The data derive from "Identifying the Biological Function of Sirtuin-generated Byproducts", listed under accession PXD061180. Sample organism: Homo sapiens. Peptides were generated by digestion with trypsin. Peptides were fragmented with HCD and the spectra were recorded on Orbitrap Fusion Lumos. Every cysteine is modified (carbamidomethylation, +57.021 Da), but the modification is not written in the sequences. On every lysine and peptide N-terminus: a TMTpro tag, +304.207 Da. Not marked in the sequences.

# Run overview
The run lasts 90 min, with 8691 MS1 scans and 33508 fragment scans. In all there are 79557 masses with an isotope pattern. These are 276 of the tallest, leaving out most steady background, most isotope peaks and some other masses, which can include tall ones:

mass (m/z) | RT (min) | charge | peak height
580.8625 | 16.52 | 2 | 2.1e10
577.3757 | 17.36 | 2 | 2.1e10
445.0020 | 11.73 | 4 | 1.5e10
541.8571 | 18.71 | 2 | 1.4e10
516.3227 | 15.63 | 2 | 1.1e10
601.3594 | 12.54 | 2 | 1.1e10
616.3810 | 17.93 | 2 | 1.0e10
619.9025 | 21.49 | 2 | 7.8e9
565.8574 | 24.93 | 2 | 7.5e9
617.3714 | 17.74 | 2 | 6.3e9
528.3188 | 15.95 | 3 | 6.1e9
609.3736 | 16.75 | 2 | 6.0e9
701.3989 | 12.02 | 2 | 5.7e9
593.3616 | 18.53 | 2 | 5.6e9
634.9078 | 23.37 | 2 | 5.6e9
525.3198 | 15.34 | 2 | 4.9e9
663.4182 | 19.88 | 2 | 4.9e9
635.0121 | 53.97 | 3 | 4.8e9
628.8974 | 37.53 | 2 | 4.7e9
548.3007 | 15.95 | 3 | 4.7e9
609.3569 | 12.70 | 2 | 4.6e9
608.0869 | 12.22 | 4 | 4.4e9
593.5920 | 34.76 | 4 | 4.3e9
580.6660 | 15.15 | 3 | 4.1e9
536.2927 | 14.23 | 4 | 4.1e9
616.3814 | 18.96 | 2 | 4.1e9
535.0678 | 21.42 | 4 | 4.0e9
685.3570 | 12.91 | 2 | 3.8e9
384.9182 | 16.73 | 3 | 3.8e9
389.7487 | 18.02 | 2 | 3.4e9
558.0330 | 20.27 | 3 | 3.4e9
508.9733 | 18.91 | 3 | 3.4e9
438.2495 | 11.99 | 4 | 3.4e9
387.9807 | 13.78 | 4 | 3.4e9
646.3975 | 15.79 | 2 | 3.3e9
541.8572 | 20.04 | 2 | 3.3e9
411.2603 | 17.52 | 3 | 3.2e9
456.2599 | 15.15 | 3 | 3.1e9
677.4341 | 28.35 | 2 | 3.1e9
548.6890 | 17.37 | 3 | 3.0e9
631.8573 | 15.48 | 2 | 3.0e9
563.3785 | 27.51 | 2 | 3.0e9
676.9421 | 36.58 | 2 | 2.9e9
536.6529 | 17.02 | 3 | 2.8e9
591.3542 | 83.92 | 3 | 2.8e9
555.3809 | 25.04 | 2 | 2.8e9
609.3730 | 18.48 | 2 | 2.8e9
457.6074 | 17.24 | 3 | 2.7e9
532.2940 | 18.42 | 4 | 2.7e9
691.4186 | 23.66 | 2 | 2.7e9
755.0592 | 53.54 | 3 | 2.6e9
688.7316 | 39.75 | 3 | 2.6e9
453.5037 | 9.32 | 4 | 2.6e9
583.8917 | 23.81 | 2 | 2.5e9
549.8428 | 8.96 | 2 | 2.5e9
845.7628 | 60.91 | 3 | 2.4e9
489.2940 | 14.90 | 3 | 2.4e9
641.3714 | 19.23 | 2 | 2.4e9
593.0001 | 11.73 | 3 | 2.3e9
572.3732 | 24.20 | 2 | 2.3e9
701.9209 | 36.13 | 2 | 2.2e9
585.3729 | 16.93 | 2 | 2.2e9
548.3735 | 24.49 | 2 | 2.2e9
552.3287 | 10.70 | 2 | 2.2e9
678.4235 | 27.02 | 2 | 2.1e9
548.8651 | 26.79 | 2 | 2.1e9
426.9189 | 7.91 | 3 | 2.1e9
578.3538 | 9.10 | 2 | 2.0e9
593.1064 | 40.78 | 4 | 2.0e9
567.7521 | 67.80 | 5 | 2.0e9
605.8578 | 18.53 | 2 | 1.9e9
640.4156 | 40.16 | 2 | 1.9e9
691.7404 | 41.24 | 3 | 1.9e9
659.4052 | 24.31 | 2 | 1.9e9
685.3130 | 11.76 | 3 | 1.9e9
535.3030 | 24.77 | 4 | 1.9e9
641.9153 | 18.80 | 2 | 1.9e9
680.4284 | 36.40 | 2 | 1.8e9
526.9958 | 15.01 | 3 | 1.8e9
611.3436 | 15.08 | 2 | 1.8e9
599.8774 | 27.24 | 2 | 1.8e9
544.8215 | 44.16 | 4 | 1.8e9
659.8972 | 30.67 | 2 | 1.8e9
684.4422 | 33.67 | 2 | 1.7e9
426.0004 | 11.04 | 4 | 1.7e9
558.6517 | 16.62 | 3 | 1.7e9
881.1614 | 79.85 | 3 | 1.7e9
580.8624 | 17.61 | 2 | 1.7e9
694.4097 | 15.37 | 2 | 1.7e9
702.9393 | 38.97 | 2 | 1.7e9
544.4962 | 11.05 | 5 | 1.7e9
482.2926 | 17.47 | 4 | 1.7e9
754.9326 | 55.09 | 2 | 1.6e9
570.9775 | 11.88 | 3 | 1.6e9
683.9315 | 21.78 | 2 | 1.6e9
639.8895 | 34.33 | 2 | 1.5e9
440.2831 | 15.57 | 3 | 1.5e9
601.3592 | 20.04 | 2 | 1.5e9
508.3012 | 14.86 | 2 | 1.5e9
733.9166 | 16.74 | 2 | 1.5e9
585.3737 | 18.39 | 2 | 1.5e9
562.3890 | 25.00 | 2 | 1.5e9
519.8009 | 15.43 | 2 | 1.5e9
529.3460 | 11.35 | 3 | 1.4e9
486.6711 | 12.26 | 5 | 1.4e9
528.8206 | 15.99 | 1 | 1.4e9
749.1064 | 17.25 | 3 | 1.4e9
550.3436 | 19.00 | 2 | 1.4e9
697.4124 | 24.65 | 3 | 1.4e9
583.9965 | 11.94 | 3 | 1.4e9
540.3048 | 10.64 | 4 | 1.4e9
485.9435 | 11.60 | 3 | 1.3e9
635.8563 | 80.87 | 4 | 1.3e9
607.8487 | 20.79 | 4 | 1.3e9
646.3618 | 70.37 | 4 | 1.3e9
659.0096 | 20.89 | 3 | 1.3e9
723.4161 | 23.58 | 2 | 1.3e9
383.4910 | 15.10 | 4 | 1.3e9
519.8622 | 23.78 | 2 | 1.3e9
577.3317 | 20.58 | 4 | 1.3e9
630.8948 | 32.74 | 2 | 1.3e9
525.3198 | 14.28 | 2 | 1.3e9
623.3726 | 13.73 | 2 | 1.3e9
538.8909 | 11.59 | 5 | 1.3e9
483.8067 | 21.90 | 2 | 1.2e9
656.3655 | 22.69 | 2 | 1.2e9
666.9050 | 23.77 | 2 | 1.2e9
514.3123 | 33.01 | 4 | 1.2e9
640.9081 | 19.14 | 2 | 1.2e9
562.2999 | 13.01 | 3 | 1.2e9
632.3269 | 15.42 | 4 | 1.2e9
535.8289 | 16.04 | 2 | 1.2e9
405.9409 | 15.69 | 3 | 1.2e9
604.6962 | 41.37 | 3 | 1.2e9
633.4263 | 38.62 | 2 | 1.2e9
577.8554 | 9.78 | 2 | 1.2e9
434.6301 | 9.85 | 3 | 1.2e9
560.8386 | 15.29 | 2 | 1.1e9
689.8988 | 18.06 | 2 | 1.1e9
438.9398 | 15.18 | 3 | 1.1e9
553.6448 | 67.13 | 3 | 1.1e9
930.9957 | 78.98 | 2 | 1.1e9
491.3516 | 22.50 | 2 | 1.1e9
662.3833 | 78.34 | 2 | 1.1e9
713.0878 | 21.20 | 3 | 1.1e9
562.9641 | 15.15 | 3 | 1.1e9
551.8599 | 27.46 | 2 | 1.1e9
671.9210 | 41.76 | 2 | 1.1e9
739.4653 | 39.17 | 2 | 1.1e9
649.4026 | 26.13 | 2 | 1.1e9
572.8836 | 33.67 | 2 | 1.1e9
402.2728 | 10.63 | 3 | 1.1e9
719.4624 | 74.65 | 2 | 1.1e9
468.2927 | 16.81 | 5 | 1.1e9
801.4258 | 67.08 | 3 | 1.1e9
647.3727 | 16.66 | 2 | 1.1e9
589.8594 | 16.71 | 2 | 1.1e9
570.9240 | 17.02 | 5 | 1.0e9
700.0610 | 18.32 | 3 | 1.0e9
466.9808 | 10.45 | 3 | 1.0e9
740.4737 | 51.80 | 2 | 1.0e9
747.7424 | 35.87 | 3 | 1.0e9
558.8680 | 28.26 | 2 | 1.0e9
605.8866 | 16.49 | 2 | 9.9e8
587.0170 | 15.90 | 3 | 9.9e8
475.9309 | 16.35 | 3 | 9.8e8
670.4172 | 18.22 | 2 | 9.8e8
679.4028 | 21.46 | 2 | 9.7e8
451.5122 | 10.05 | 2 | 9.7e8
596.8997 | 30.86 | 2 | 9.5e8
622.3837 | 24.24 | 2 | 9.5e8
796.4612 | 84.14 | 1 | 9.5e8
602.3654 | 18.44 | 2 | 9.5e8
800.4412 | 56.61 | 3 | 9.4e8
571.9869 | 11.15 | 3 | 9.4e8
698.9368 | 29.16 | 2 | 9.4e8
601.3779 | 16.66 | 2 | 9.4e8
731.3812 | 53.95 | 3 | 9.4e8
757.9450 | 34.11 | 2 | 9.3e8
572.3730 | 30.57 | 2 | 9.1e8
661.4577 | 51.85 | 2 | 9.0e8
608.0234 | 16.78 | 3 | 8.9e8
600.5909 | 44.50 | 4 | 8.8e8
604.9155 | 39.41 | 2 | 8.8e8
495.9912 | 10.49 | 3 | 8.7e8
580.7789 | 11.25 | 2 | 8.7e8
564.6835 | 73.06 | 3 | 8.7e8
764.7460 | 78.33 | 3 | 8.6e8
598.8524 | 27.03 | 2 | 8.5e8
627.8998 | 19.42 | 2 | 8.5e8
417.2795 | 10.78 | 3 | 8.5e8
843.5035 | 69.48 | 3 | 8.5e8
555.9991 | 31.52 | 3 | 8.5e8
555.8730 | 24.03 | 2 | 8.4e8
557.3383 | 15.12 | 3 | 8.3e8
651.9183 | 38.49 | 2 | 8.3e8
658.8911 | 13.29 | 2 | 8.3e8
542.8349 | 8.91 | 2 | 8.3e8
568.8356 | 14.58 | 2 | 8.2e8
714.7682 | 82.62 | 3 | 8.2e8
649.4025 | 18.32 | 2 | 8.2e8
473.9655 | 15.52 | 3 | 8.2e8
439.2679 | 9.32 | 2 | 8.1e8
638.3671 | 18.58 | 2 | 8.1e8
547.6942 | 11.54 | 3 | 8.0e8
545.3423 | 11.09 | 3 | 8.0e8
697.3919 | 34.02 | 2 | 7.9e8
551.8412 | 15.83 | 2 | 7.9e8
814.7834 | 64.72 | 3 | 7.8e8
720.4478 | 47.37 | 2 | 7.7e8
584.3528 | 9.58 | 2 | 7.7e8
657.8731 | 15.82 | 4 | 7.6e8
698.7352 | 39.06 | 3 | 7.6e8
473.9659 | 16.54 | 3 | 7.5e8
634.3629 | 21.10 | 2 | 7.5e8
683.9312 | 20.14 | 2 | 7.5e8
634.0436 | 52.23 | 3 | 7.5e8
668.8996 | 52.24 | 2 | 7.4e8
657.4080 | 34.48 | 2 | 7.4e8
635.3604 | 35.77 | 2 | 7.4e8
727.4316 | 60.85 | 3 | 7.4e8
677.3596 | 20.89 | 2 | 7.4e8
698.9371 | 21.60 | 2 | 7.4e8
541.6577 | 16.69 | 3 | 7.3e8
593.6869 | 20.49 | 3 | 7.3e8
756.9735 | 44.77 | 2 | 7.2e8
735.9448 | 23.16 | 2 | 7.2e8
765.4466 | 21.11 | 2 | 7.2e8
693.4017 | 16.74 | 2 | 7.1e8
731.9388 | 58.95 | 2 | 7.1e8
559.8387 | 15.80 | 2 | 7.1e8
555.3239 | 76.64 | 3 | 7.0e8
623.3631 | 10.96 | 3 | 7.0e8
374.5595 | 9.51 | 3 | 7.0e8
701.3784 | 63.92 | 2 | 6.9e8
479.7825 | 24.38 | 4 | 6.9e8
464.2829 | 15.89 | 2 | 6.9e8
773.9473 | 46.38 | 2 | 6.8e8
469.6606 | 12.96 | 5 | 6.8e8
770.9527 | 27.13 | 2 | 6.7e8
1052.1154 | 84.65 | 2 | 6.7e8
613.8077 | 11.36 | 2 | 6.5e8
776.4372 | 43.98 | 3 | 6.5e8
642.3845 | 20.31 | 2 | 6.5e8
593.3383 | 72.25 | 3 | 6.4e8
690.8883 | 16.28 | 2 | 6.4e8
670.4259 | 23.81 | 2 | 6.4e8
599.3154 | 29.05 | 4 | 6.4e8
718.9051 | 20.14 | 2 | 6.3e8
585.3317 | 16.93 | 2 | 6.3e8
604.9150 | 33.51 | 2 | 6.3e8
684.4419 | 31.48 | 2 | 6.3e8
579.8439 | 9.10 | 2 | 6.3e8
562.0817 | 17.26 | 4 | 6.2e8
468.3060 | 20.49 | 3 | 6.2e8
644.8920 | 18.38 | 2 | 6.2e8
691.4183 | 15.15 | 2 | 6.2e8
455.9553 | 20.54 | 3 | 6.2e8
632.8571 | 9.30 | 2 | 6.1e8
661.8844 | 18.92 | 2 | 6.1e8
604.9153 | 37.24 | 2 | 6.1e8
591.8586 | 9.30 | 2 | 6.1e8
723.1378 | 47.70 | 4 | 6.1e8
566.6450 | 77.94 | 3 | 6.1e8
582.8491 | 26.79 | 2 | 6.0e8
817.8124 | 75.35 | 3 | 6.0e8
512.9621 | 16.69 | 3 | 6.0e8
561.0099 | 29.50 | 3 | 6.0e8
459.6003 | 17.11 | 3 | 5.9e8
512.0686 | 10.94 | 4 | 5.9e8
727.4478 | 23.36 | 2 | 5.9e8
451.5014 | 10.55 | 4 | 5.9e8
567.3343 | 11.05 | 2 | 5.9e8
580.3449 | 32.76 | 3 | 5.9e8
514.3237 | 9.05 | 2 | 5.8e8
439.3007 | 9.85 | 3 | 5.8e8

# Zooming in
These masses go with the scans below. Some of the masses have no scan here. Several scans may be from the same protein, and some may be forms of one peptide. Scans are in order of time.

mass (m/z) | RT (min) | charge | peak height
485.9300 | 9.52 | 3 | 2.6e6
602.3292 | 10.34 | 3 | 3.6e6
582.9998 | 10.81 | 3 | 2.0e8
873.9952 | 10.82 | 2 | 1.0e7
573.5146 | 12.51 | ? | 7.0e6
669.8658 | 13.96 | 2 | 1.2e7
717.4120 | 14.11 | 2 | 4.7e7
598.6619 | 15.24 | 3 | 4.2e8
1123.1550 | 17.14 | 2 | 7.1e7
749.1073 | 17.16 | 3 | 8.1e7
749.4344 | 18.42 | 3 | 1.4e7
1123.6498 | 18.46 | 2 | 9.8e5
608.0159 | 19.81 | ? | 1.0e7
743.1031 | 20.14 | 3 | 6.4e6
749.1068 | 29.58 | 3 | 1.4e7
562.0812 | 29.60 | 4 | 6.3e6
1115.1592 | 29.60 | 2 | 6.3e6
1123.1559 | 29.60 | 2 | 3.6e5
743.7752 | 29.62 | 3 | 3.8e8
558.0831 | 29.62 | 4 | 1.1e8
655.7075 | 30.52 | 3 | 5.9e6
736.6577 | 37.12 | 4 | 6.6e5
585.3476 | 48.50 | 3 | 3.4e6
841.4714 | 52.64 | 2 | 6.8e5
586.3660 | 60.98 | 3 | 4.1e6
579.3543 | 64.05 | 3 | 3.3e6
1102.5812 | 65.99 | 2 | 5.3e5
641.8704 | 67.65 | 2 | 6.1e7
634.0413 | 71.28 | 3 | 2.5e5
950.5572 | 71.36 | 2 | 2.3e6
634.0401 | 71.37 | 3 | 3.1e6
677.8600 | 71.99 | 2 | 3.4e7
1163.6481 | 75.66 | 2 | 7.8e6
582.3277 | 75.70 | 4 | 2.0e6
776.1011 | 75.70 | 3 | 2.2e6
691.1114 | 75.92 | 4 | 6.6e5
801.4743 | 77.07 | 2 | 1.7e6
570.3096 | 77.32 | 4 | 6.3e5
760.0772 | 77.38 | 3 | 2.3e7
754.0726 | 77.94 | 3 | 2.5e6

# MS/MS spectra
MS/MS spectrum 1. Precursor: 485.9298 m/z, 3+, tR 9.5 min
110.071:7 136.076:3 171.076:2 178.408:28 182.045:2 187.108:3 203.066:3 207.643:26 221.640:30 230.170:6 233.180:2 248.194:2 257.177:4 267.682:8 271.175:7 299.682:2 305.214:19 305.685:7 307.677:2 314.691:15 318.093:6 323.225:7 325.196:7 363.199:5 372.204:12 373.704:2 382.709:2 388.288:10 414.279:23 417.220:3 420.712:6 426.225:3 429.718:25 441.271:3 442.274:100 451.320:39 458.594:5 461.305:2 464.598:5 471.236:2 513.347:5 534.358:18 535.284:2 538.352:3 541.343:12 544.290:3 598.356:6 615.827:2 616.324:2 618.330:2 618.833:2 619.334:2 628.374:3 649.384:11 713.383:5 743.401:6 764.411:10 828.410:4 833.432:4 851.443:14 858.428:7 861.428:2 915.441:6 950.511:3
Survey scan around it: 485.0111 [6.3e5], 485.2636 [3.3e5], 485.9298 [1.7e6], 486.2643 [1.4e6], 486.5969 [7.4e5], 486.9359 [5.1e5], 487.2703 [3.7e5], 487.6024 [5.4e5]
Best candidate: HVSDDM[Oxidation]K
Estimated confidence: 99%
From: Adenylyl cyclase-associated protein 1 (CAP1, Q01518)
Ions assigned: immonium H (110.07), internal-VS (187.11), internal-SD (203.07), b1++ (221.64), y2-CH4SO++ (267.68), b2++ (271.18), y2++ (299.68), whole tag (305.21), b3-H2O++ (305.69), b3++ (314.69), internal-SDD (318.09), b4-H2O++ (363.20), b4++ (372.20), a1 (414.28), b5-H2O++ (420.71), b5++ (429.72), b1 (442.27), y1 (451.32), precursor-CH4SO+++ (464.60), a2 (513.35), y2-CH4SO (534.36), b2 (541.34), y2 (598.36), b3 (628.37), y3-CH4SO (649.38), y3 (713.38), b4 (743.40), y4-CH4SO (764.41), y4 (828.41), y5-CH4SO (851.44), b5 (858.43), y5 (915.44), y6-CH4SO (950.51)

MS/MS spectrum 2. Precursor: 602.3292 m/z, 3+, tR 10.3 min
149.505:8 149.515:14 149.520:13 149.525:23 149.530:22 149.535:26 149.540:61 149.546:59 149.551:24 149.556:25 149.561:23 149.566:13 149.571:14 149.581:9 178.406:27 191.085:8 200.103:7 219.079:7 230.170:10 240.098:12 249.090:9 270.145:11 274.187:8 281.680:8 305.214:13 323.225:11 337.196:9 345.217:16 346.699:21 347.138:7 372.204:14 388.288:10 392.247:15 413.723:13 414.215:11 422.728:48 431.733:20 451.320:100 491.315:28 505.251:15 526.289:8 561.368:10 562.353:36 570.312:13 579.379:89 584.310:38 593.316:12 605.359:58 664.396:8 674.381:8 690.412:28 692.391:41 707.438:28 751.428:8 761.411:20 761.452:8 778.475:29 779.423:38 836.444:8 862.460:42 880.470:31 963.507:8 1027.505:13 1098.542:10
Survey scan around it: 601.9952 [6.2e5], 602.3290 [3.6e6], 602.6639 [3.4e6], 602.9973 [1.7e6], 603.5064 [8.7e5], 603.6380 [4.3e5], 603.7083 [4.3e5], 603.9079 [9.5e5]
Best candidate: SVNSSTM[Oxidation]AQQK
Estimated confidence: 99%
From: a variant or close relative of Septin-7 (SEPTIN7, Q16181)
Ions assigned: internal-M[Oxidation]A-CO (191.09), internal-AQ (200.10), internal-M[Oxidation]A (219.08), internal-TM[Oxidation] (249.09), y2-NH3++ (281.68), whole tag (305.21), internal-M[Oxidation]AQ (347.14), b1 (392.25), y1 (451.32), b2 (491.32), y2-H2O (561.37), y2-NH3 (562.35), y2 (579.38), b3 (605.36), a4 (664.40), b4-H2O (674.38), y3-NH3 (690.41), b4 (692.39), y3 (707.44), a5 (751.43), b5-H2O (761.41), y4-NH3 (761.45), y4 (778.48), b5 (779.42), b6-H2O (862.46), b6 (880.47), b7-CH4SO (963.51), b7 (1027.51), b8 (1098.54)

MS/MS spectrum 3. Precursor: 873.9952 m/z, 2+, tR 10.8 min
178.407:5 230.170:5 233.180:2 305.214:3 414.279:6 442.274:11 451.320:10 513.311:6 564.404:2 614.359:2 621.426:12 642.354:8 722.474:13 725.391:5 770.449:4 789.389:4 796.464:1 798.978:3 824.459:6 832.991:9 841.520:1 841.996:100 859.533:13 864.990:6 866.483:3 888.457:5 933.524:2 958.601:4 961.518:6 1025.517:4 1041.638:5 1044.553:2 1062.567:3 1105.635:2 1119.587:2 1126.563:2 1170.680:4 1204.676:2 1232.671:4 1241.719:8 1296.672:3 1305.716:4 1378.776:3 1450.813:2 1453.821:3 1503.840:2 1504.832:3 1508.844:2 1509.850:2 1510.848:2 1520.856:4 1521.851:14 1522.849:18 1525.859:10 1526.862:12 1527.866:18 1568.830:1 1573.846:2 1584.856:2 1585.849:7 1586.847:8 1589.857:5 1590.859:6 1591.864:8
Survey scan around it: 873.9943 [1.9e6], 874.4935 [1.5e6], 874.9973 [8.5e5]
Best candidate: HAEM[Oxidation]VHTGLK
Estimated confidence: 99%
From: Adenylyl cyclase-associated protein 1 (CAP1, Q01518)
Ions assigned: whole tag (305.21), a1 (414.28), b1 (442.27), y1 (451.32), b2 (513.31), y2 (564.40), a3 (614.36), y3 (621.43), b3 (642.35), y4 (722.47), b4-CH4SO (725.39), b4 (789.39), b5-CH4SO (824.46), y5-H2O (841.52), precursor-CH4SO++ (842.00), y5 (859.53), precursor-H2O++ (864.99), b5 (888.46), y6 (958.60), b6-CH4SO (961.52), b6 (1025.52), y7-CH4SO (1041.64), b7-CH4SO (1062.57), y7 (1105.64), b8-CH4SO (1119.59), b7 (1126.56), y8-CH4SO (1170.68), b9-CH4SO (1232.67), y9-CH4SO (1241.72), b9 (1296.67), y9 (1305.72)

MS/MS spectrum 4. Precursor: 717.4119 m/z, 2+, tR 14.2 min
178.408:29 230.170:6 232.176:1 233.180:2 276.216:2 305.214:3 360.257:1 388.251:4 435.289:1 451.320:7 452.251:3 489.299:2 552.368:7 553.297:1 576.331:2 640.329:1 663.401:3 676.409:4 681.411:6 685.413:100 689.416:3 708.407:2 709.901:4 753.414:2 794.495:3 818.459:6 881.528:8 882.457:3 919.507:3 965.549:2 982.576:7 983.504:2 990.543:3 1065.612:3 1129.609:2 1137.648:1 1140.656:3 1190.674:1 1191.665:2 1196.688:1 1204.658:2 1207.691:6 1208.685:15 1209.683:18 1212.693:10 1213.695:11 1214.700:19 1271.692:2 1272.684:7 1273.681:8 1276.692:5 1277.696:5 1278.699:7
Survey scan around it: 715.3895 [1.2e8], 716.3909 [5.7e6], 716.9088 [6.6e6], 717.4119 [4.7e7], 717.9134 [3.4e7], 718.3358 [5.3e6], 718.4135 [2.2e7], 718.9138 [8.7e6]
Best candidate: M[Oxidation]TSLETK
Estimated confidence: 99%
From: Proliferation marker protein Ki-67 (MKI67, P46013)
Ions assigned: whole tag (305.21), y1 (451.32), b1 (452.25), b2-CH4SO (489.30), y2 (552.37), b2 (553.30), b3-CH4SO (576.33), b3 (640.33), y3-H2O (663.40), y3 (681.41), precursor-CH4SO++ (685.41), b4-CH4SO (689.42), precursor-H2O++ (708.41), b4 (753.41), y4 (794.50), b5-CH4SO (818.46), y5 (881.53), b5 (882.46), b6-CH4SO (919.51), y6-NH3 (965.55), y6 (982.58), b6 (983.50)

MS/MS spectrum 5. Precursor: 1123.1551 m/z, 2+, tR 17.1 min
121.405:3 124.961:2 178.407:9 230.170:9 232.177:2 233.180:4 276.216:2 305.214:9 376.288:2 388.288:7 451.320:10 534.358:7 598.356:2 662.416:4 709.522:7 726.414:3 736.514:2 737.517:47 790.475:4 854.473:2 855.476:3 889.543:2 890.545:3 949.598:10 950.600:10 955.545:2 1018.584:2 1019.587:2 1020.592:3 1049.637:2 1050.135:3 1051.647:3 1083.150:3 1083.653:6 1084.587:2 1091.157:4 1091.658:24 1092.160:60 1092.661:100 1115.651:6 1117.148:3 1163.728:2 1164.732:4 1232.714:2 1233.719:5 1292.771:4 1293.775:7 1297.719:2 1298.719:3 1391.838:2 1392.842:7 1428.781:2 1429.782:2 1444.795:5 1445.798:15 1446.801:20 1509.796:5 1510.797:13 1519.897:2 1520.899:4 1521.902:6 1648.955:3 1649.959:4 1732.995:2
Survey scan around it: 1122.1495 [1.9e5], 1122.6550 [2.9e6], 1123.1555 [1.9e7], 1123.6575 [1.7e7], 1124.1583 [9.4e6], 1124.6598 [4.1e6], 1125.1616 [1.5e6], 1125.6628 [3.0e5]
Best candidate: KPDTIEVQQM[Oxidation]K
Estimated confidence: 99%
From: Ezrin (EZR, P15311) (or a close relative)
Ions assigned: whole tag (305.21), y1 (451.32), y2-CH4SO (534.36), y2 (598.36), y3-CH4SO (662.42), a1 (709.52), y3 (726.41), b1 (737.52), y4-CH4SO (790.48), y4 (854.47), y5-CH4SO (889.54), b3 (949.60), b3 isotope (950.60), y6-CH4SO (1018.58), y6-CH4SO isotope (1019.59), y6-CH4SO 2nd isotope (1020.59), precursor-CH4SO++ (1091.16), b5 (1163.73), y8-CH4SO (1232.71), b6 (1292.77), b7 (1391.84), y10-CH4SO (1444.80), b8 (1519.90)

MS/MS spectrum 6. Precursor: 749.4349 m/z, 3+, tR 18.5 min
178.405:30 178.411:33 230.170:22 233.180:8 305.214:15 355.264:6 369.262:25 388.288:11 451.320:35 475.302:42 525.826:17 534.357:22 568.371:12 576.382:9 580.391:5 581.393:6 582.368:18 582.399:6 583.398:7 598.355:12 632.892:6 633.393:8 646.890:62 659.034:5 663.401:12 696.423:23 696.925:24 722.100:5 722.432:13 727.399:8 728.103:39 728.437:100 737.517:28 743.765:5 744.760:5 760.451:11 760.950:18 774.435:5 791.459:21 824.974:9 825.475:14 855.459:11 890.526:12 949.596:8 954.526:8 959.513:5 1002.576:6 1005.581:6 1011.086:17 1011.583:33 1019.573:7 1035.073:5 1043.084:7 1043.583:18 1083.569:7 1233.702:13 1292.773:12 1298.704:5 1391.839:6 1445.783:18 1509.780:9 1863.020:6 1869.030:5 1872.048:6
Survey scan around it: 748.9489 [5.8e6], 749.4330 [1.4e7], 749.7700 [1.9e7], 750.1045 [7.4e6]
Relative to scan 5, this peptide measures about 0.99 Da heavier. The peaks in common include scan 5's b1, b3, b6, b7, y1 and y2. Shifted by that mass: scan 5's y3 to 727.40, y4 to 855.46.
Best candidate: KPDTIEVQQ[Deamidated]M[Oxidation]K
Estimated confidence: 98%
From: Ezrin (EZR, P15311) (or a close relative)
Ions assigned: whole tag (305.21), b1++ (369.26), y1 (451.32), b3++ (475.30), b4++ (525.83), y2-CH4SO (534.36), b5++ (582.37), y2 (598.36), b6++ (646.89), y3-CH4SO (663.40), b7++ (696.42), b7++ isotope (696.93), y3 (727.40), precursor-CH4SO+++ (728.10), precursor-CH4SO+++ isotope (728.44), b1 (737.52), precursor-NH3+++ (743.77), b8++ (760.45), b8++ isotope (760.95), y4-CH4SO (791.46), b9++ (824.97), b9++ isotope (825.48), y4 (855.46), y5-CH4SO (890.53), b3 (949.60), y5 (954.53), y6-CH4SO (1019.57), y6 (1083.57), y8-CH4SO (1233.70), b6 (1292.77), b7 (1391.84), y10-CH4SO (1445.78), y10 (1509.78)

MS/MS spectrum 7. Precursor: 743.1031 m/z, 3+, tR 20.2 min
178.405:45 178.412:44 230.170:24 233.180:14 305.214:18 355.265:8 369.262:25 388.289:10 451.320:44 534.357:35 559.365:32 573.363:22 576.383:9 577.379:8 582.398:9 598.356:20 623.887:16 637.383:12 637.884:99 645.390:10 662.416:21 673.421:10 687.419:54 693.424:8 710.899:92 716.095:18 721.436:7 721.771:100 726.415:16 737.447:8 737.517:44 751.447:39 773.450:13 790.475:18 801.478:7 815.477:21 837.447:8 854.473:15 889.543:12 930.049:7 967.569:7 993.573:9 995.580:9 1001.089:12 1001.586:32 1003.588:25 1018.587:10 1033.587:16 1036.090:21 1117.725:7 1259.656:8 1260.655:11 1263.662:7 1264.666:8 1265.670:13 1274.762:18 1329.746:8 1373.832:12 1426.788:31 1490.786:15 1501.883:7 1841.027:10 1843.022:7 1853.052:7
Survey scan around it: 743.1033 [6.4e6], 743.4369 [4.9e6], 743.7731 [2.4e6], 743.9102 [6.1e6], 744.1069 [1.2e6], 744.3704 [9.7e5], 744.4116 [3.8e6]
Best candidate: KPD[Dehydrated]TIEVQQM[Oxidation]K
Estimated confidence: 45%
Other contenders: KPDT[Dehydrated]IEVQQM[Oxidation]K - 40%; anything else - 15%
The fragments leave the site open.
From: Ezrin (EZR, P15311) (or a close relative)
Ions assigned (top candidate): whole tag (305.21), b1++ (369.26), y1 (451.32), y2-CH4SO (534.36), b5++ (573.36), y2 (598.36), b6++ (637.88), y3-CH4SO (662.42), b7++ (687.42), precursor-CH4SO+++ (721.77), y3 (726.42), b1 (737.52), b8++ (751.45), y4-CH4SO (790.48), b9++ (815.48), y4-NH3 (837.45), y4 (854.47), y5-CH4SO (889.54), y6-CH4SO (1018.59), b6 (1274.76), b7 (1373.83), y10-CH4SO (1426.79), y10 (1490.79), b8 (1501.88)

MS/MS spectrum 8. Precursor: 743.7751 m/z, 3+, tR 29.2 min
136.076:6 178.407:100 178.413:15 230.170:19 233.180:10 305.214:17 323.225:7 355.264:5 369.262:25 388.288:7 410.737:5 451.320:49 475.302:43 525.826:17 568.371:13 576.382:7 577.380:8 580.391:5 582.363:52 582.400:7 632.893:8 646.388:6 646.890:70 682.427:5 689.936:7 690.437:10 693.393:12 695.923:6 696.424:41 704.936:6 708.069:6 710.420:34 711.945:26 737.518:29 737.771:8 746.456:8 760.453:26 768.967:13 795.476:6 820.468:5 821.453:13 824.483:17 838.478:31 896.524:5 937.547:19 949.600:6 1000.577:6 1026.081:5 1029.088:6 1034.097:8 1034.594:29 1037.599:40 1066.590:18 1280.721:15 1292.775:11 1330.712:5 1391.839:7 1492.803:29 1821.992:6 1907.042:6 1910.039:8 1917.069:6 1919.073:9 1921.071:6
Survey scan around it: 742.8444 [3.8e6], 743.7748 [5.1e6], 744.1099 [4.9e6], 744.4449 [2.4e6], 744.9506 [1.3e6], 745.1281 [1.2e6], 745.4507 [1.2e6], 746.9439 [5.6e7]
Relative to scan 5, the neutral mass is about 15.99 Da lighter. Shared peaks include that scan's b1, b3, b6, b7 and y1. Moved by the same mass: scan 5's y2 to 582.36, y3 to 710.42, y4 to 838.48.
Best candidate: KPDTIEVQQMK
Estimated confidence: 99%
From: Ezrin (EZR, P15311) (or a close relative)
Ions assigned: whole tag (305.21), b1++ (369.26), y1 (451.32), b3++ (475.30), b4++ (525.83), y2 (582.36), b6++ (646.89), y3-NH3 (693.39), b7++ (696.42), y3 (710.42), b1 (737.52), precursor-H2O+++ (737.77), b8++ (760.45), y4-H2O (820.47), y4-NH3 (821.45), b9++ (824.48), y4 (838.48), y5 (937.55), b3 (949.60), y6 (1066.59), y8 (1280.72), b6 (1292.78), b7 (1391.84), y10 (1492.80)

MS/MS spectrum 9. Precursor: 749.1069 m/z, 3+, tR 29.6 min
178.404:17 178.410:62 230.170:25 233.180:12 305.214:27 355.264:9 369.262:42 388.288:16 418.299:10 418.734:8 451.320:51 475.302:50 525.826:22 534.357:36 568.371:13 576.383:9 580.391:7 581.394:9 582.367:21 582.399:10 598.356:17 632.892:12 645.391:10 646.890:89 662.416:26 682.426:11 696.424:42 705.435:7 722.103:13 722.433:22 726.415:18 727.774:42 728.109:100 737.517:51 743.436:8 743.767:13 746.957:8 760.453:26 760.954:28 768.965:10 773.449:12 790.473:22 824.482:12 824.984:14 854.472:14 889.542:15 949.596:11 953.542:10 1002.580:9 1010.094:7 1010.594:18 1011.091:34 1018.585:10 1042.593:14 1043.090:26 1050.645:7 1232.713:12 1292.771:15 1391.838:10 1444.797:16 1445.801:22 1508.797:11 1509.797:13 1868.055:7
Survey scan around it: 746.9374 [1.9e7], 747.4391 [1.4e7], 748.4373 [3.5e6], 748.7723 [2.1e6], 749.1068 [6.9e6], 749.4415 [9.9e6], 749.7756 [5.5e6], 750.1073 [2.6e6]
Same neutral mass as scan 5, at another charge, but 12 min later. Shared peaks include that scan's b1, b3, b6, b7, y1, y2, y3 and y4.
Best candidate: KPDTIEVQQM[Oxidation]K
Estimated confidence: 99%
From: Ezrin (EZR, P15311) (or a close relative)
Ions assigned: whole tag (305.21), b1++ (369.26), y1 (451.32), b3++ (475.30), b4++ (525.83), y2-CH4SO (534.36), b5++ (582.37), y2 (598.36), b6++ (646.89), y3-CH4SO (662.42), b7++ (696.42), y3 (726.42), precursor-CH4SO+++ (727.77), precursor-CH4SO+++ isotope (728.11), b1 (737.52), precursor-NH3+++ (743.44), precursor-NH3+++ isotope (743.77), b8++ (760.45), b8++ isotope (760.95), y4-CH4SO (790.47), b9++ (824.48), b9++ isotope (824.98), y4 (854.47), y5-CH4SO (889.54), b3 (949.60), y5 (953.54), y6-CH4SO (1018.59), b4 (1050.65), y8-CH4SO (1232.71), b6 (1292.77), b7 (1391.84), y10-CH4SO (1444.80), y10-CH4SO isotope (1445.80), y10 (1508.80), y10 isotope (1509.80)

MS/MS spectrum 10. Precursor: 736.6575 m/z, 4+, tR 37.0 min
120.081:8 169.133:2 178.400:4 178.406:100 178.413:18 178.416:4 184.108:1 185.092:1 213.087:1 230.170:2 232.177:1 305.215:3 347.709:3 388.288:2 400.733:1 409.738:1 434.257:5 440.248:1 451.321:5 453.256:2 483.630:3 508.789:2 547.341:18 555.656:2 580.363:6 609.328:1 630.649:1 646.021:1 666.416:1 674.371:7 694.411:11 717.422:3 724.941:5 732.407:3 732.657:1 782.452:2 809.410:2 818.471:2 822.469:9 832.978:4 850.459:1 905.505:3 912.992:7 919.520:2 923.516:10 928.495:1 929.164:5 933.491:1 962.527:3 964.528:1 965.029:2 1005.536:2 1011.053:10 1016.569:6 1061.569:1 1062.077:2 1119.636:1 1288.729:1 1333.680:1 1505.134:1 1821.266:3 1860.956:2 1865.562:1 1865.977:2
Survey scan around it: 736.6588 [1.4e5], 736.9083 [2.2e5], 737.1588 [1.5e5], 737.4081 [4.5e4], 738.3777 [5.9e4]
Best candidate: ELFQTPVCTDKPTTHEK
Estimated confidence: 99%
From: Proliferation marker protein Ki-67 (MKI67, P46013)
Ions assigned: immonium F (120.08), whole tag (305.22), y4-H2O++ (400.73), y4++ (409.74), b1 (434.26), y1 (451.32), y7+++ (483.63), y6++ (508.79), b2 (547.34), y9+++ (555.66), y2 (580.36), a3 (666.42), y12+++ (674.37), b3 (694.41), y3 (717.42), y7++ (724.94), precursor-NH3++++ (732.41), precursor-NH3++++ isotope (732.66), y8++ (782.45), internal-CTDK (809.41), y4 (818.47), b4 (822.47), y9++ (832.98), b5-H2O (905.51), y10++ (912.99), y5 (919.52), b5 (923.52), y11++ (962.53), b11++ (964.53), b11++ isotope (965.03), internal-PVCTDK (1005.54), y12++ (1011.05), y6 (1016.57), y13++ (1061.57), y13++ isotope (1062.08), b7 (1119.64)

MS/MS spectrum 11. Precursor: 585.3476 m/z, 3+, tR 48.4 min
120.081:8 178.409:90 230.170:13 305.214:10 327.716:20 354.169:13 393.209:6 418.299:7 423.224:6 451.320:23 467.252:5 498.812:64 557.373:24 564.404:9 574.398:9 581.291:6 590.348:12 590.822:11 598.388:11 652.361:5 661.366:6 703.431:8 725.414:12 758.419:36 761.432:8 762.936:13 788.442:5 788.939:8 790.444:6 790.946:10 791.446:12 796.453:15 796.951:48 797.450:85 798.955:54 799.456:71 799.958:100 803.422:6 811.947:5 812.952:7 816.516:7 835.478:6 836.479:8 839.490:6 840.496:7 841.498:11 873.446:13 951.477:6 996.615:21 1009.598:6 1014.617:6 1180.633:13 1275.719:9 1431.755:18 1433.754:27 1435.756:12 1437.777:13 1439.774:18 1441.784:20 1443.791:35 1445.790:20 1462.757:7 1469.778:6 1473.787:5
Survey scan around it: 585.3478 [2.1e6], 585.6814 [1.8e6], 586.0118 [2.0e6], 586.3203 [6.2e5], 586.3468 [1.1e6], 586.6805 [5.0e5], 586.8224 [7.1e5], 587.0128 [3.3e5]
Best candidate: LRPPIDCFK
Estimated confidence: 99%
From: Patatin-like phospholipase domain-containing protein 6 (PNPLA6, Q8IY17)
Ions assigned: immonium F (120.08), whole tag (305.21), b3-NH3++ (327.72), b1 (418.30), internal-PPID (423.22), y1 (451.32), b6++ (498.81), b2-NH3 (557.37), b2 (574.40), y7++ (590.82), y2 (598.39), b8++ (652.36), y3 (758.42), y4 (873.45), b6 (996.62), y7 (1180.63)

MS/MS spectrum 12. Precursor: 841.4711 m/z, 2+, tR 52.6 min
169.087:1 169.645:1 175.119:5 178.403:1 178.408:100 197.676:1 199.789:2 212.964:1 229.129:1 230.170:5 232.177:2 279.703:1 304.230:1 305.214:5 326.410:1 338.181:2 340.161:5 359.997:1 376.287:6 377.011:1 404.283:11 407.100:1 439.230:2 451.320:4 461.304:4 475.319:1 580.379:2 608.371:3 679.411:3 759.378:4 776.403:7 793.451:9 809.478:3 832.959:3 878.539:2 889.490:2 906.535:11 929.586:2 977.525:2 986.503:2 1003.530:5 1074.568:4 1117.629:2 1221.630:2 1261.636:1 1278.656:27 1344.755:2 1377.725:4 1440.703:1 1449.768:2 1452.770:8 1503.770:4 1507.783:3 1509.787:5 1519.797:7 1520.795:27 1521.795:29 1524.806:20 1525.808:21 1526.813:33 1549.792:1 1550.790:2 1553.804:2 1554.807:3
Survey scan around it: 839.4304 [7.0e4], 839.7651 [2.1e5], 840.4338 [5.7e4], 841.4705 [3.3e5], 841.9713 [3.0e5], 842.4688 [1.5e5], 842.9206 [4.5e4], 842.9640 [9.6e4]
Best candidate: VGFANLPNQVYR
Estimated confidence: 99%
From: Septin-7 (SEPTIN7, Q16181)
Ions assigned: y1 (175.12), whole tag (305.21), y2 (338.18), internal-PNQ (340.16), a1 (376.29), b1 (404.28), internal-NLPN (439.23), b2 (461.30), a3 (580.38), b3 (608.37), b4 (679.41), y6-NH3 (759.38), y6 (776.40), b5 (793.45), precursor-NH3++ (832.96), a6 (878.54), y7 (889.49), b6 (906.54), y8-NH3 (986.50), y8 (1003.53), y9 (1074.57), b8 (1117.63), y10 (1221.63), y11-NH3 (1261.64), y11 (1278.66), b10 (1344.76)

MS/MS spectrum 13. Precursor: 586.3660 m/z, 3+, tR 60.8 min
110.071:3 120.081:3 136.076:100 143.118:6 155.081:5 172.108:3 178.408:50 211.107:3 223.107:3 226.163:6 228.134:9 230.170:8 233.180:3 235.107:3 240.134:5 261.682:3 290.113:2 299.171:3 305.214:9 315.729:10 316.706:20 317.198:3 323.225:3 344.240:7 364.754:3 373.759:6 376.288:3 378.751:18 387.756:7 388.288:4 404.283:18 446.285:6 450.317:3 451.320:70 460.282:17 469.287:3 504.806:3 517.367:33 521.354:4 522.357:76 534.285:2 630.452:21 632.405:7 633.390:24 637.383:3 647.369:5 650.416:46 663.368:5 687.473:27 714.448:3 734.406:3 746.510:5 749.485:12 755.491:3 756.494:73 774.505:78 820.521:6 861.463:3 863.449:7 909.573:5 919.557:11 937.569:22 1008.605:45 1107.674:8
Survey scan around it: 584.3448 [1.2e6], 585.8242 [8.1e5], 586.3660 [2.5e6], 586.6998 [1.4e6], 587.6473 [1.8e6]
Best candidate: VLLGSYAVQAK
Estimated confidence: 99%
From: Ezrin (EZR, P15311)
Ions assigned: immonium Y (136.08), y1++ (226.16), internal-VQ (228.13), internal-YA (235.11), y2++ (261.68), internal-AVQ (299.17), whole tag (305.21), y3-NH3++ (317.20), a1 (376.29), b1 (404.28), y1 (451.32), b2 (517.37), y2 (522.36), b3 (630.45), y3-H2O (632.41), y3-NH3 (633.39), y3 (650.42), b4 (687.47), a5 (746.51), y4 (749.49), b5-H2O (756.49), b5 (774.51), y5 (820.52), a6 (909.57), b6-H2O (919.56), b6 (937.57), b7 (1008.61), b8 (1107.67)

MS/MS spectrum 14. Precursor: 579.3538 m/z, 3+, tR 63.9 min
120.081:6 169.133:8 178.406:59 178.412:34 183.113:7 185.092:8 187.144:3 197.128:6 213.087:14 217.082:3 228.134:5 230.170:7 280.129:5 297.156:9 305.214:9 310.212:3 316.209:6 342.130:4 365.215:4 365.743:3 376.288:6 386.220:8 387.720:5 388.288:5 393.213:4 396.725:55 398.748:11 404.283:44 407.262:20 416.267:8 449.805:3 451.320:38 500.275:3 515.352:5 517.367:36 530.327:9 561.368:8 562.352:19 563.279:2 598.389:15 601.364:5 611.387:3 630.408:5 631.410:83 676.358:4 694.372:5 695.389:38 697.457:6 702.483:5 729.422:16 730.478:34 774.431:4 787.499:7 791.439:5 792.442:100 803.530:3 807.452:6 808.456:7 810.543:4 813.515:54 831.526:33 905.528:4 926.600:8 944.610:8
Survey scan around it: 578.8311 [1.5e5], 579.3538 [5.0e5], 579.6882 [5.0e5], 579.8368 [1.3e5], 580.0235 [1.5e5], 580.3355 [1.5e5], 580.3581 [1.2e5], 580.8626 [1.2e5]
Best candidate: VINVTLPDEK
Estimated confidence: 99%
From: ATP-dependent RNA helicase DDX1 (DDX1, Q92499)
Ions assigned: internal-PD-CO (185.09), internal-PD (213.09), internal-IN (228.13), whole tag (305.21), internal-PDE (342.13), a1 (376.29), y4-H2O++ (387.72), y4++ (396.73), b1 (404.28), y1 (451.32), b2 (517.37), y2-H2O (562.35), b3 (631.41), y3 (695.39), a4 (702.48), b4 (730.48), y4-H2O (774.43), y4 (792.44), a5 (803.53), b5-H2O (813.52), b5 (831.53), y5 (905.53), b6-H2O (926.60), b6 (944.61)

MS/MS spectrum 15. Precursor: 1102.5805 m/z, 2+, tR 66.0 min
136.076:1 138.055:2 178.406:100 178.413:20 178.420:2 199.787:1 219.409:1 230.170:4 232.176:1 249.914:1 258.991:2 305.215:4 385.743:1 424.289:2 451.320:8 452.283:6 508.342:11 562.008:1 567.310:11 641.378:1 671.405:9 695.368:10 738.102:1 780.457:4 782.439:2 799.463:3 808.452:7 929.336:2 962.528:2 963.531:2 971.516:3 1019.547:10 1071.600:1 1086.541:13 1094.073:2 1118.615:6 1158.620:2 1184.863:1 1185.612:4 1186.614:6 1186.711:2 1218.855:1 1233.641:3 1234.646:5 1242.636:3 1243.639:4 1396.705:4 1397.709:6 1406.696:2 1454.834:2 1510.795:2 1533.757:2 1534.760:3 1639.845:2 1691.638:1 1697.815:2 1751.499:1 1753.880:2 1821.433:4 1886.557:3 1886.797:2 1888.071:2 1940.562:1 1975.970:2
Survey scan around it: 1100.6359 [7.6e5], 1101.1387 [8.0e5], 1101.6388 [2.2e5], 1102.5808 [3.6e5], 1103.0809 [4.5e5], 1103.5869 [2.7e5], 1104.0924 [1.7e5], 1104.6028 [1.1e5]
Best candidate: FDQIYDVGYQYGK
Estimated confidence: 99%
From: Patatin-like phospholipase domain-containing protein 6 (PNPLA6, Q8IY17)
Ions assigned: immonium Y (136.08), whole tag (305.22), a1 (424.29), y1 (451.32), b1 (452.28), y2 (508.34), b2 (567.31), y3 (671.41), b3 (695.37), a4 (780.46), y4-NH3 (782.44), y4 (799.46), b4 (808.45), y5 (962.53), y5 isotope (963.53), b5 (971.52), y6 (1019.55), b6 (1086.54), precursor-NH3++ (1094.07), y7 (1118.62), b7 (1185.61), b7 isotope (1186.61), y8 (1233.64), b8 (1242.64), y9 (1396.71), y9 isotope (1397.71), b10 (1533.76)

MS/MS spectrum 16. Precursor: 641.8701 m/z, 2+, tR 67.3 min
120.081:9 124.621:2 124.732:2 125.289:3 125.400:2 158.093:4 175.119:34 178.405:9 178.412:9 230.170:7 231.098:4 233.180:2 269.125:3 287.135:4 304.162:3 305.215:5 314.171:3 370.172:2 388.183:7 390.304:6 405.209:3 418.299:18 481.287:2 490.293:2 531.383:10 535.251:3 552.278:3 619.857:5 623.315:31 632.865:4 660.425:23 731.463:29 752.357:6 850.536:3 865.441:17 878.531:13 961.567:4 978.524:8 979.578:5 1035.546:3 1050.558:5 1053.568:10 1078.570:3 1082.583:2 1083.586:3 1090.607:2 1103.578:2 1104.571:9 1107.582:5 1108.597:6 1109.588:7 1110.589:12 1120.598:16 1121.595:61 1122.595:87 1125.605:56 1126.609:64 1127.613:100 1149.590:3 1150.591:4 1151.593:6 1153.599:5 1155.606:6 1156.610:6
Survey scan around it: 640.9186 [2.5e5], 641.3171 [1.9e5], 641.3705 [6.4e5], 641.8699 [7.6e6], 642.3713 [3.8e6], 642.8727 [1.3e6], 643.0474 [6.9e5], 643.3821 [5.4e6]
Best candidate: LLEAFTER
Estimated confidence: 99%
From: Golgi-specific brefeldin A-resistance guanine nucleotide exchange factor 1 (GBF1, Q92538)
Ions assigned: immonium F (120.08), y1-NH3 (158.09), y1 (175.12), y2-NH3 (287.14), y2 (304.16), whole tag (305.22), internal-LEA (314.17), y3-NH3 (388.18), a1 (390.30), y3 (405.21), b1 (418.30), b2 (531.38), y4-NH3 (535.25), y4 (552.28), y5 (623.32), precursor-H2O++ (632.87), b3 (660.43), b4 (731.46), y6 (752.36), a5 (850.54), y7 (865.44), b5 (878.53), b6-H2O (961.57), b6 (979.58), b7-H2O (1090.61)

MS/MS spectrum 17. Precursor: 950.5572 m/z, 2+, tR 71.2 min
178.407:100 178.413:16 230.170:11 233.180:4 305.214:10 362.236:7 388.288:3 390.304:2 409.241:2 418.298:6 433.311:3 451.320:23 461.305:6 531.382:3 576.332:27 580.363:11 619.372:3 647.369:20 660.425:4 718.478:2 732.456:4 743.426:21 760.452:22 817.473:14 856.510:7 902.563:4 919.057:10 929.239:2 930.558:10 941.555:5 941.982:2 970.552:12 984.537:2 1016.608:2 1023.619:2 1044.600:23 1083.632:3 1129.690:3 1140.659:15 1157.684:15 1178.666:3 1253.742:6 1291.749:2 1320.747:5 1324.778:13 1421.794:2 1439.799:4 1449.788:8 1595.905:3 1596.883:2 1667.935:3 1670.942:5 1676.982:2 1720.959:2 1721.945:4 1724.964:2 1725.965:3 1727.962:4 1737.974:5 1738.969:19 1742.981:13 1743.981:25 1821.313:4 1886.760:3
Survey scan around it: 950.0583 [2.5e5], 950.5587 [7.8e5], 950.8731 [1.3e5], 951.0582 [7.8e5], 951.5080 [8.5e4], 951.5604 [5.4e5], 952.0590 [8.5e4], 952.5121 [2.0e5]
Best candidate: GVDALGLNIYEK
Estimated confidence: 99%
From: Ezrin (EZR, P15311)
Ions assigned: whole tag (305.21), b1 (362.24), a2 (433.31), y1 (451.32), b2 (461.31), b3 (576.33), y2 (580.36), a4 (619.37), b4 (647.37), a5 (732.46), y3 (743.43), b5 (760.45), b6 (817.47), y4 (856.51), a7 (902.56), b7 (930.56), precursor-H2O++ (941.56), y5 (970.55), a8 (1016.61), b8 (1044.60), y6 (1083.63), a9 (1129.69), y7 (1140.66), b9 (1157.68), y8 (1253.74), b10 (1320.75), y9 (1324.78), y10-H2O (1421.79), y10 (1439.80), b11 (1449.79)

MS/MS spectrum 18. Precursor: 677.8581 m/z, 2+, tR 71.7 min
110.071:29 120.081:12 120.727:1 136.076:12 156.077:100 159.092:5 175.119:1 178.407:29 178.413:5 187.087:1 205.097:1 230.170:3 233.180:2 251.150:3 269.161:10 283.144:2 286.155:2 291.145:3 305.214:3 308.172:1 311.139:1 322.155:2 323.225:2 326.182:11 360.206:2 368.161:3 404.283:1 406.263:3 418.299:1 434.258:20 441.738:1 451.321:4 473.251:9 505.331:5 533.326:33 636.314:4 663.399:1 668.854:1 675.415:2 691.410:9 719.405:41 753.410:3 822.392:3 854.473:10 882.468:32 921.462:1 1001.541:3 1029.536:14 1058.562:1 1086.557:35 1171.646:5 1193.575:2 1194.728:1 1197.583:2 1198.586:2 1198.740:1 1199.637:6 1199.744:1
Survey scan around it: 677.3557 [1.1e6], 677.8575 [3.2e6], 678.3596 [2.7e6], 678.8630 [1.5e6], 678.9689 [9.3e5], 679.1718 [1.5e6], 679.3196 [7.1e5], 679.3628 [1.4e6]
Best candidate: EVWYFGLH
Estimated confidence: 99%
From: Ezrin (EZR, P15311)
Ions assigned: immonium H (110.07), immonium F (120.08), immonium Y (136.08), y1 (156.08), immonium W (159.09), internal-FG (205.10), y2-H2O (251.15), y2 (269.16), internal-YF-CO (283.14), internal-VW (286.16), whole tag (305.21), y3-H2O (308.17), internal-YF (311.14), y3 (326.18), internal-YFG (368.16), a1 (406.26), b1 (434.26), y4 (473.25), a2 (505.33), b2 (533.33), y5 (636.31), precursor-H2O++ (668.85), a3 (691.41), b3 (719.41), y6 (822.39), a4 (854.47), b4 (882.47), y7 (921.46), a5 (1001.54), b5 (1029.54), a6 (1058.56), b6 (1086.56), a7 (1171.65), b7 (1199.64)

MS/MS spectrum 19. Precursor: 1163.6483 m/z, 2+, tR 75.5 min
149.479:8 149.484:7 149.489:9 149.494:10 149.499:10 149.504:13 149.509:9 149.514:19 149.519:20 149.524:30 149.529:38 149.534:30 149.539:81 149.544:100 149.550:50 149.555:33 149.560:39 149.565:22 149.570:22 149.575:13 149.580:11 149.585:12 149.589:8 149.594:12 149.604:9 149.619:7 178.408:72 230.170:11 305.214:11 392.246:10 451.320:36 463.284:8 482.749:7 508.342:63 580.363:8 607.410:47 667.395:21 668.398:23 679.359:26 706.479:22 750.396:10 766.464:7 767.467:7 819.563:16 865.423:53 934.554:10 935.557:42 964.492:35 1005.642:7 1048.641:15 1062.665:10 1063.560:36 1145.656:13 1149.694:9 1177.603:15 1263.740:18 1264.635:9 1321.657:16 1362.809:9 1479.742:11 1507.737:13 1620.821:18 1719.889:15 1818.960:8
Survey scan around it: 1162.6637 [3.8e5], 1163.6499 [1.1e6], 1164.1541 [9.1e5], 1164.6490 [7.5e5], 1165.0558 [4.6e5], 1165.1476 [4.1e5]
Best candidate: SATDADVVNSGWLVVGK
Estimated confidence: 99%
From: Golgi-specific brefeldin A-resistance guanine nucleotide exchange factor 1 (GBF1, Q92538)
Ions assigned: whole tag (305.21), b1 (392.25), y1 (451.32), b2 (463.28), y2 (508.34), y3 (607.41), b4 (679.36), y4 (706.48), b5 (750.40), y5 (819.56), b6 (865.42), b7 (964.49), y6 (1005.64), y7 (1062.67), b8 (1063.56), y8 (1149.69), b9 (1177.60), y9 (1263.74), b10 (1264.64), b11 (1321.66), y10 (1362.81), a12 (1479.74), b12 (1507.74), b13 (1620.82), b14 (1719.89), b15 (1818.96)

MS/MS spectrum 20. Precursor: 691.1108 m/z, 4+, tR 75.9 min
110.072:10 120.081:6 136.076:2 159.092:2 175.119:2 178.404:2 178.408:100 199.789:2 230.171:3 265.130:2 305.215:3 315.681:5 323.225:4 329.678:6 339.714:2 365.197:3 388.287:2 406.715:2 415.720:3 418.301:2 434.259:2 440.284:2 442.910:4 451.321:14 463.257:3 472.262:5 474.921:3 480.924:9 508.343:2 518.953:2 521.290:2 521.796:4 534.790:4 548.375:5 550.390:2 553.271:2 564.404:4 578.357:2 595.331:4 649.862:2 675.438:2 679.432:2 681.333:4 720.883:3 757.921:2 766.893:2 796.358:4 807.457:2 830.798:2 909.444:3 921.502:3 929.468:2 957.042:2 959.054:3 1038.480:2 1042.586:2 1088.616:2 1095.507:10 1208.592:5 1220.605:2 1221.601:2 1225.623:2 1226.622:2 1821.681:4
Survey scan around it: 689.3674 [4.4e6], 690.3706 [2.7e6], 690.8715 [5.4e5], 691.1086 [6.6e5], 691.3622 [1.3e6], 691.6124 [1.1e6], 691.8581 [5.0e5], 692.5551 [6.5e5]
Best candidate: ESHATLVFHNLLGEIDQQYSR
Estimated confidence: 99%
From: Signal transducer and activator of transcription 3 (STAT3, P40763)
Ions assigned: immonium H (110.07), immonium F (120.08), immonium Y (136.08), y1 (175.12), whole tag (305.22), b3++ (329.68), b4++ (365.20), b5-H2O++ (406.72), b5++ (415.72), b1 (434.26), b9+++ (442.91), b6-H2O++ (463.26), b6++ (472.26), b10+++ (480.92), b2 (521.29), b7++ (521.80), y4 (553.27), b8++ (595.33), y5 (681.33), b10++ (720.88), y6 (796.36), y7 (909.44), y8 (1038.48), b7 (1042.59), y9 (1095.51), y10 (1208.59)

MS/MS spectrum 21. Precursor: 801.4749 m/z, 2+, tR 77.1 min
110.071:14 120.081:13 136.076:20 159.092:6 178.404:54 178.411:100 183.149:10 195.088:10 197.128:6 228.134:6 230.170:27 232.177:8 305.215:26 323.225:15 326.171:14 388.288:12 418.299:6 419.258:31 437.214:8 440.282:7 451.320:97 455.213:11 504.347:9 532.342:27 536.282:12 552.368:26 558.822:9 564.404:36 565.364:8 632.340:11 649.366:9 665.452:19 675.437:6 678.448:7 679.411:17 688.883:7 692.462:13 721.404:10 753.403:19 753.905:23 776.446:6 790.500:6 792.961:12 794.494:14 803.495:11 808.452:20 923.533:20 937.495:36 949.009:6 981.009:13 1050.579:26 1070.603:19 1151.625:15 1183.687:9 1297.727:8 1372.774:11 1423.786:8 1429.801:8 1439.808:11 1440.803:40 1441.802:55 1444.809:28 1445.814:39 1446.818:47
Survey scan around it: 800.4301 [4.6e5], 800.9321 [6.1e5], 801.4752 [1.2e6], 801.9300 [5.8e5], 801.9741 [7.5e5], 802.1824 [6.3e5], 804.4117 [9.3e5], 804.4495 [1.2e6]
Best candidate: NLFEELTK
Estimated confidence: 99%
From: Golgi-specific brefeldin A-resistance guanine nucleotide exchange factor 1 (GBF1, Q92538)
Ions assigned: immonium F (120.08), whole tag (305.22), b1 (419.26), y1 (451.32), a2 (504.35), b2 (532.34), y2 (552.37), y3 (665.45), b3 (679.41), precursor-NH3++ (792.96), y4 (794.49), b4 (808.45), y5 (923.53), b5 (937.50), b6 (1050.58), y6 (1070.60), b7 (1151.63), y7 (1183.69)

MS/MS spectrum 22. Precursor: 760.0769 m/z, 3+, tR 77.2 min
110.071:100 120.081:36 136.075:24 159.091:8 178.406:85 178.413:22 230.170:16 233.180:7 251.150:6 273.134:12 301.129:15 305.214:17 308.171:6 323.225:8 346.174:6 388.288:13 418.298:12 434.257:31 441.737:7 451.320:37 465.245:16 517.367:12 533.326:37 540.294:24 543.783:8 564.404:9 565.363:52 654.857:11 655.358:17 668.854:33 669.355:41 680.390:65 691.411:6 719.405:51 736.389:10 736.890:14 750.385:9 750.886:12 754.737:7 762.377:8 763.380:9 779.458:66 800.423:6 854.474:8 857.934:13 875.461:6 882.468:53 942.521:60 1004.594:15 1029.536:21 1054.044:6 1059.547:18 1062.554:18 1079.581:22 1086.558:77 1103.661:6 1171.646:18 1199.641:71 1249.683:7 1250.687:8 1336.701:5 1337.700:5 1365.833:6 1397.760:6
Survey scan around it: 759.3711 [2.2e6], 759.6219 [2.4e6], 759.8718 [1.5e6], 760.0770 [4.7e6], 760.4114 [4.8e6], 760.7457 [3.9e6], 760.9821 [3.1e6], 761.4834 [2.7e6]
Against scan 18, this peptide measures about 923.51 Da heavier. Recurring here: that scan's b1, b2, b3, b4, b5, b6 and b7. Shifted by that mass: that scan's y1 to 1079.58 (y6 here), y3 to 1249.68 (y8 here).
Best candidate: EVWYFGLHYVDNK
Estimated confidence: 99%
From: Ezrin (EZR, P15311)
Ions assigned: immonium H (110.07), immonium F (120.08), immonium Y (136.08), immonium W (159.09), internal-LH (251.15), internal-HY-CO (273.13), internal-HY (301.13), whole tag (305.21), internal-GLH (308.17), b1 (434.26), y1 (451.32), b2 (533.33), y6++ (540.29), y2 (565.36), b8++ (668.85), b8++ isotope (669.36), y3 (680.39), a3 (691.41), b3 (719.41), b9++ (750.39), b9++ isotope (750.89), y4 (779.46), a4 (854.47), b4 (882.47), y5 (942.52), b5 (1029.54), y6-NH3 (1062.55), y6 (1079.58), b6 (1086.56), a7 (1171.65), b7 (1199.64), y8 (1249.68), y8 isotope (1250.69), b8 (1336.70), b8 isotope (1337.70)

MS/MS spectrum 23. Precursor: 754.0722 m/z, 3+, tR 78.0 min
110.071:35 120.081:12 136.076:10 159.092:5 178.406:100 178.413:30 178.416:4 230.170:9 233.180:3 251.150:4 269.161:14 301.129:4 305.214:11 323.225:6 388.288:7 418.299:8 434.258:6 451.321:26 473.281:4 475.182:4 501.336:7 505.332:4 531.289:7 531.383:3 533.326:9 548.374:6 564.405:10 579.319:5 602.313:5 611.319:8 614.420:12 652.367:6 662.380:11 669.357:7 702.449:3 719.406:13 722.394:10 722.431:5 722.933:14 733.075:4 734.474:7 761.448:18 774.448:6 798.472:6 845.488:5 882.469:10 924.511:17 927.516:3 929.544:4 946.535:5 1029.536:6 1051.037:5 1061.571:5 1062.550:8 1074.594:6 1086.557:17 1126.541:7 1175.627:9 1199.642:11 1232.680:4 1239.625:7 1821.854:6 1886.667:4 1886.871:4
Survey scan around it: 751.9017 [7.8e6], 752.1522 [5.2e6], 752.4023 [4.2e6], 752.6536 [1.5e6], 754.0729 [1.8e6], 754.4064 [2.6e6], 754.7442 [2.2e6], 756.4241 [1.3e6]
Against scan 22, the neutral mass is about 18.01 Da lighter. Recurring here: scan 22's b1, b2, b3, b4, b5, b6, b7 and y1. Shifted by that mass, divided by the ion's charge: that scan's y3 to 662.38, y4 to 761.45, y5 to 924.51, y6 to 1061.57, y6++ to 531.29.
Best candidate: EVWYFGLHYVD[Dehydrated]NK
Estimated confidence: 90%
From: Ezrin (EZR, P15311)
Ions assigned: immonium H (110.07), immonium F (120.08), immonium Y (136.08), immonium W (159.09), whole tag (305.21), b1 (434.26), y1 (451.32), a2 (505.33), y6++ (531.29), b2 (533.33), y7-NH3++ (579.32), y3 (662.38), b3 (719.41), y4 (761.45), b4 (882.47), y5 (924.51), b5 (1029.54), y6 (1061.57), b6 (1086.56), b7 (1199.64)

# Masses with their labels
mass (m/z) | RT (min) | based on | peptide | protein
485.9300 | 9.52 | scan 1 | HVSDDM[Oxidation]K | CAP1
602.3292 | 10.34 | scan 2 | SVNSSTM[Oxidation]AQQK | a variant or close relative of SEPTIN7
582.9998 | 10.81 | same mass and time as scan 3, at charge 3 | HAEM[Oxidation]VHTGLK | CAP1
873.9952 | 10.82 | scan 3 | HAEM[Oxidation]VHTGLK | CAP1
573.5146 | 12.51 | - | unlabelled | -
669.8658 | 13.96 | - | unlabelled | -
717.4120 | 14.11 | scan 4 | M[Oxidation]TSLETK | MKI67
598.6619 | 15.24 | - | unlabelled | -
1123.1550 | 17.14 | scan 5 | KPDTIEVQQM[Oxidation]K | EZR (or a close relative)
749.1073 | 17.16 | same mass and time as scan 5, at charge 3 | KPDTIEVQQM[Oxidation]K | EZR (or a close relative)
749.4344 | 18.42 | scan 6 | KPDTIEVQQ[Deamidated]M[Oxidation]K | EZR (or a close relative)
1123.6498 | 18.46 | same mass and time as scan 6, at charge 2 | KPDTIEVQQ[Deamidated]M[Oxidation]K | EZR (or a close relative)
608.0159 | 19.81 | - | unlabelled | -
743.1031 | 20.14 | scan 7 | KPD[Dehydrated]TIEVQQM[Oxidation]K (site uncertain) | EZR (or a close relative)
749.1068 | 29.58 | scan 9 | KPDTIEVQQM[Oxidation]K | EZR (or a close relative)
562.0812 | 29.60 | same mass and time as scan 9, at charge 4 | KPDTIEVQQM[Oxidation]K | EZR (or a close relative)
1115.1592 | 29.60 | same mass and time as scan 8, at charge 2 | KPDTIEVQQMK | EZR (or a close relative)
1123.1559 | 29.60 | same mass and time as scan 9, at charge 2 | KPDTIEVQQM[Oxidation]K | EZR (or a close relative)
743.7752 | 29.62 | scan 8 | KPDTIEVQQMK | EZR (or a close relative)
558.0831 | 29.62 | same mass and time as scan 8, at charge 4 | KPDTIEVQQMK | EZR (or a close relative)
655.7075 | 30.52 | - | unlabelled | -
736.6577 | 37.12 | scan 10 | ELFQTPVCTDKPTTHEK | MKI67
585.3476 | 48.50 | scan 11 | LRPPIDCFK | PNPLA6
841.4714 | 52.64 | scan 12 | VGFANLPNQVYR | SEPTIN7
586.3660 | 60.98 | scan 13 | VLLGSYAVQAK | EZR
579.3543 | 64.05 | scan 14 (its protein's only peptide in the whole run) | VINVTLPDEK | DDX1 (rests on one peptide)
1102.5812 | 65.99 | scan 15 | FDQIYDVGYQYGK | PNPLA6
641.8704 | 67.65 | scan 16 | LLEAFTER | GBF1
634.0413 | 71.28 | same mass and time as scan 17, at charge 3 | GVDALGLNIYEK | EZR
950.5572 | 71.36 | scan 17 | GVDALGLNIYEK | EZR
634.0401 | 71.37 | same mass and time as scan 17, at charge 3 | GVDALGLNIYEK | EZR
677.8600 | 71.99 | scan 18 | EVWYFGLH | EZR
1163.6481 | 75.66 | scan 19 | SATDADVVNSGWLVVGK | GBF1
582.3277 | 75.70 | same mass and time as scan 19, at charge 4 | SATDADVVNSGWLVVGK | GBF1
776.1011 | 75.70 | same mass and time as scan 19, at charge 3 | SATDADVVNSGWLVVGK | GBF1
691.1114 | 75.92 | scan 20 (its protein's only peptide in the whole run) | ESHATLVFHNLLGEIDQQYSR | STAT3 (rests on one peptide)
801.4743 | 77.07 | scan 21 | NLFEELTK | GBF1
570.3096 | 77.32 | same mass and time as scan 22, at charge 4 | EVWYFGLHYVDNK | EZR
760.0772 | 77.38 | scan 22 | EVWYFGLHYVDNK | EZR
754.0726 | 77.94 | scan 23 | EVWYFGLHYVD[Dehydrated]NK | EZR

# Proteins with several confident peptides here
- Scans 1 and 3: 2 peptides of Adenylyl cyclase-associated protein 1 (CAP1, Q01518). These scans cover residues 72-81 and 273-279 of its 475 residues.
- Scans 2 and 12: 2 peptides of Septin-7 (SEPTIN7, Q16181) or of its close relatives.
- Scans 4 and 10: 2 peptides of Proliferation marker protein Ki-67 (MKI67, P46013). These scans cover residues 851-857 and 1472-1488 of its 3256 residues.
- Scans 5, 6, 7, 8, 9, 13, 17, 18, 22 and 23: 5 peptides of Ezrin (EZR, P15311). These scans cover residues 41-53, 123-133, 219-230 and 296-306 of its 586 residues. 1 of the peptides could also come from a close relative.
- Scans 11 and 15: 2 peptides of Patatin-like phospholipase domain-containing protein 6 (PNPLA6, Q8IY17). These scans cover residues 1224-1232 and 1239-1251 of its 1375 residues.
- Scans 16, 19 and 21: 3 peptides of Golgi-specific brefeldin A-resistance guanine nucleotide exchange factor 1 (GBF1, Q92538). These scans cover residues 551-558, 802-809 and 1336-1352 of its 1860 residues.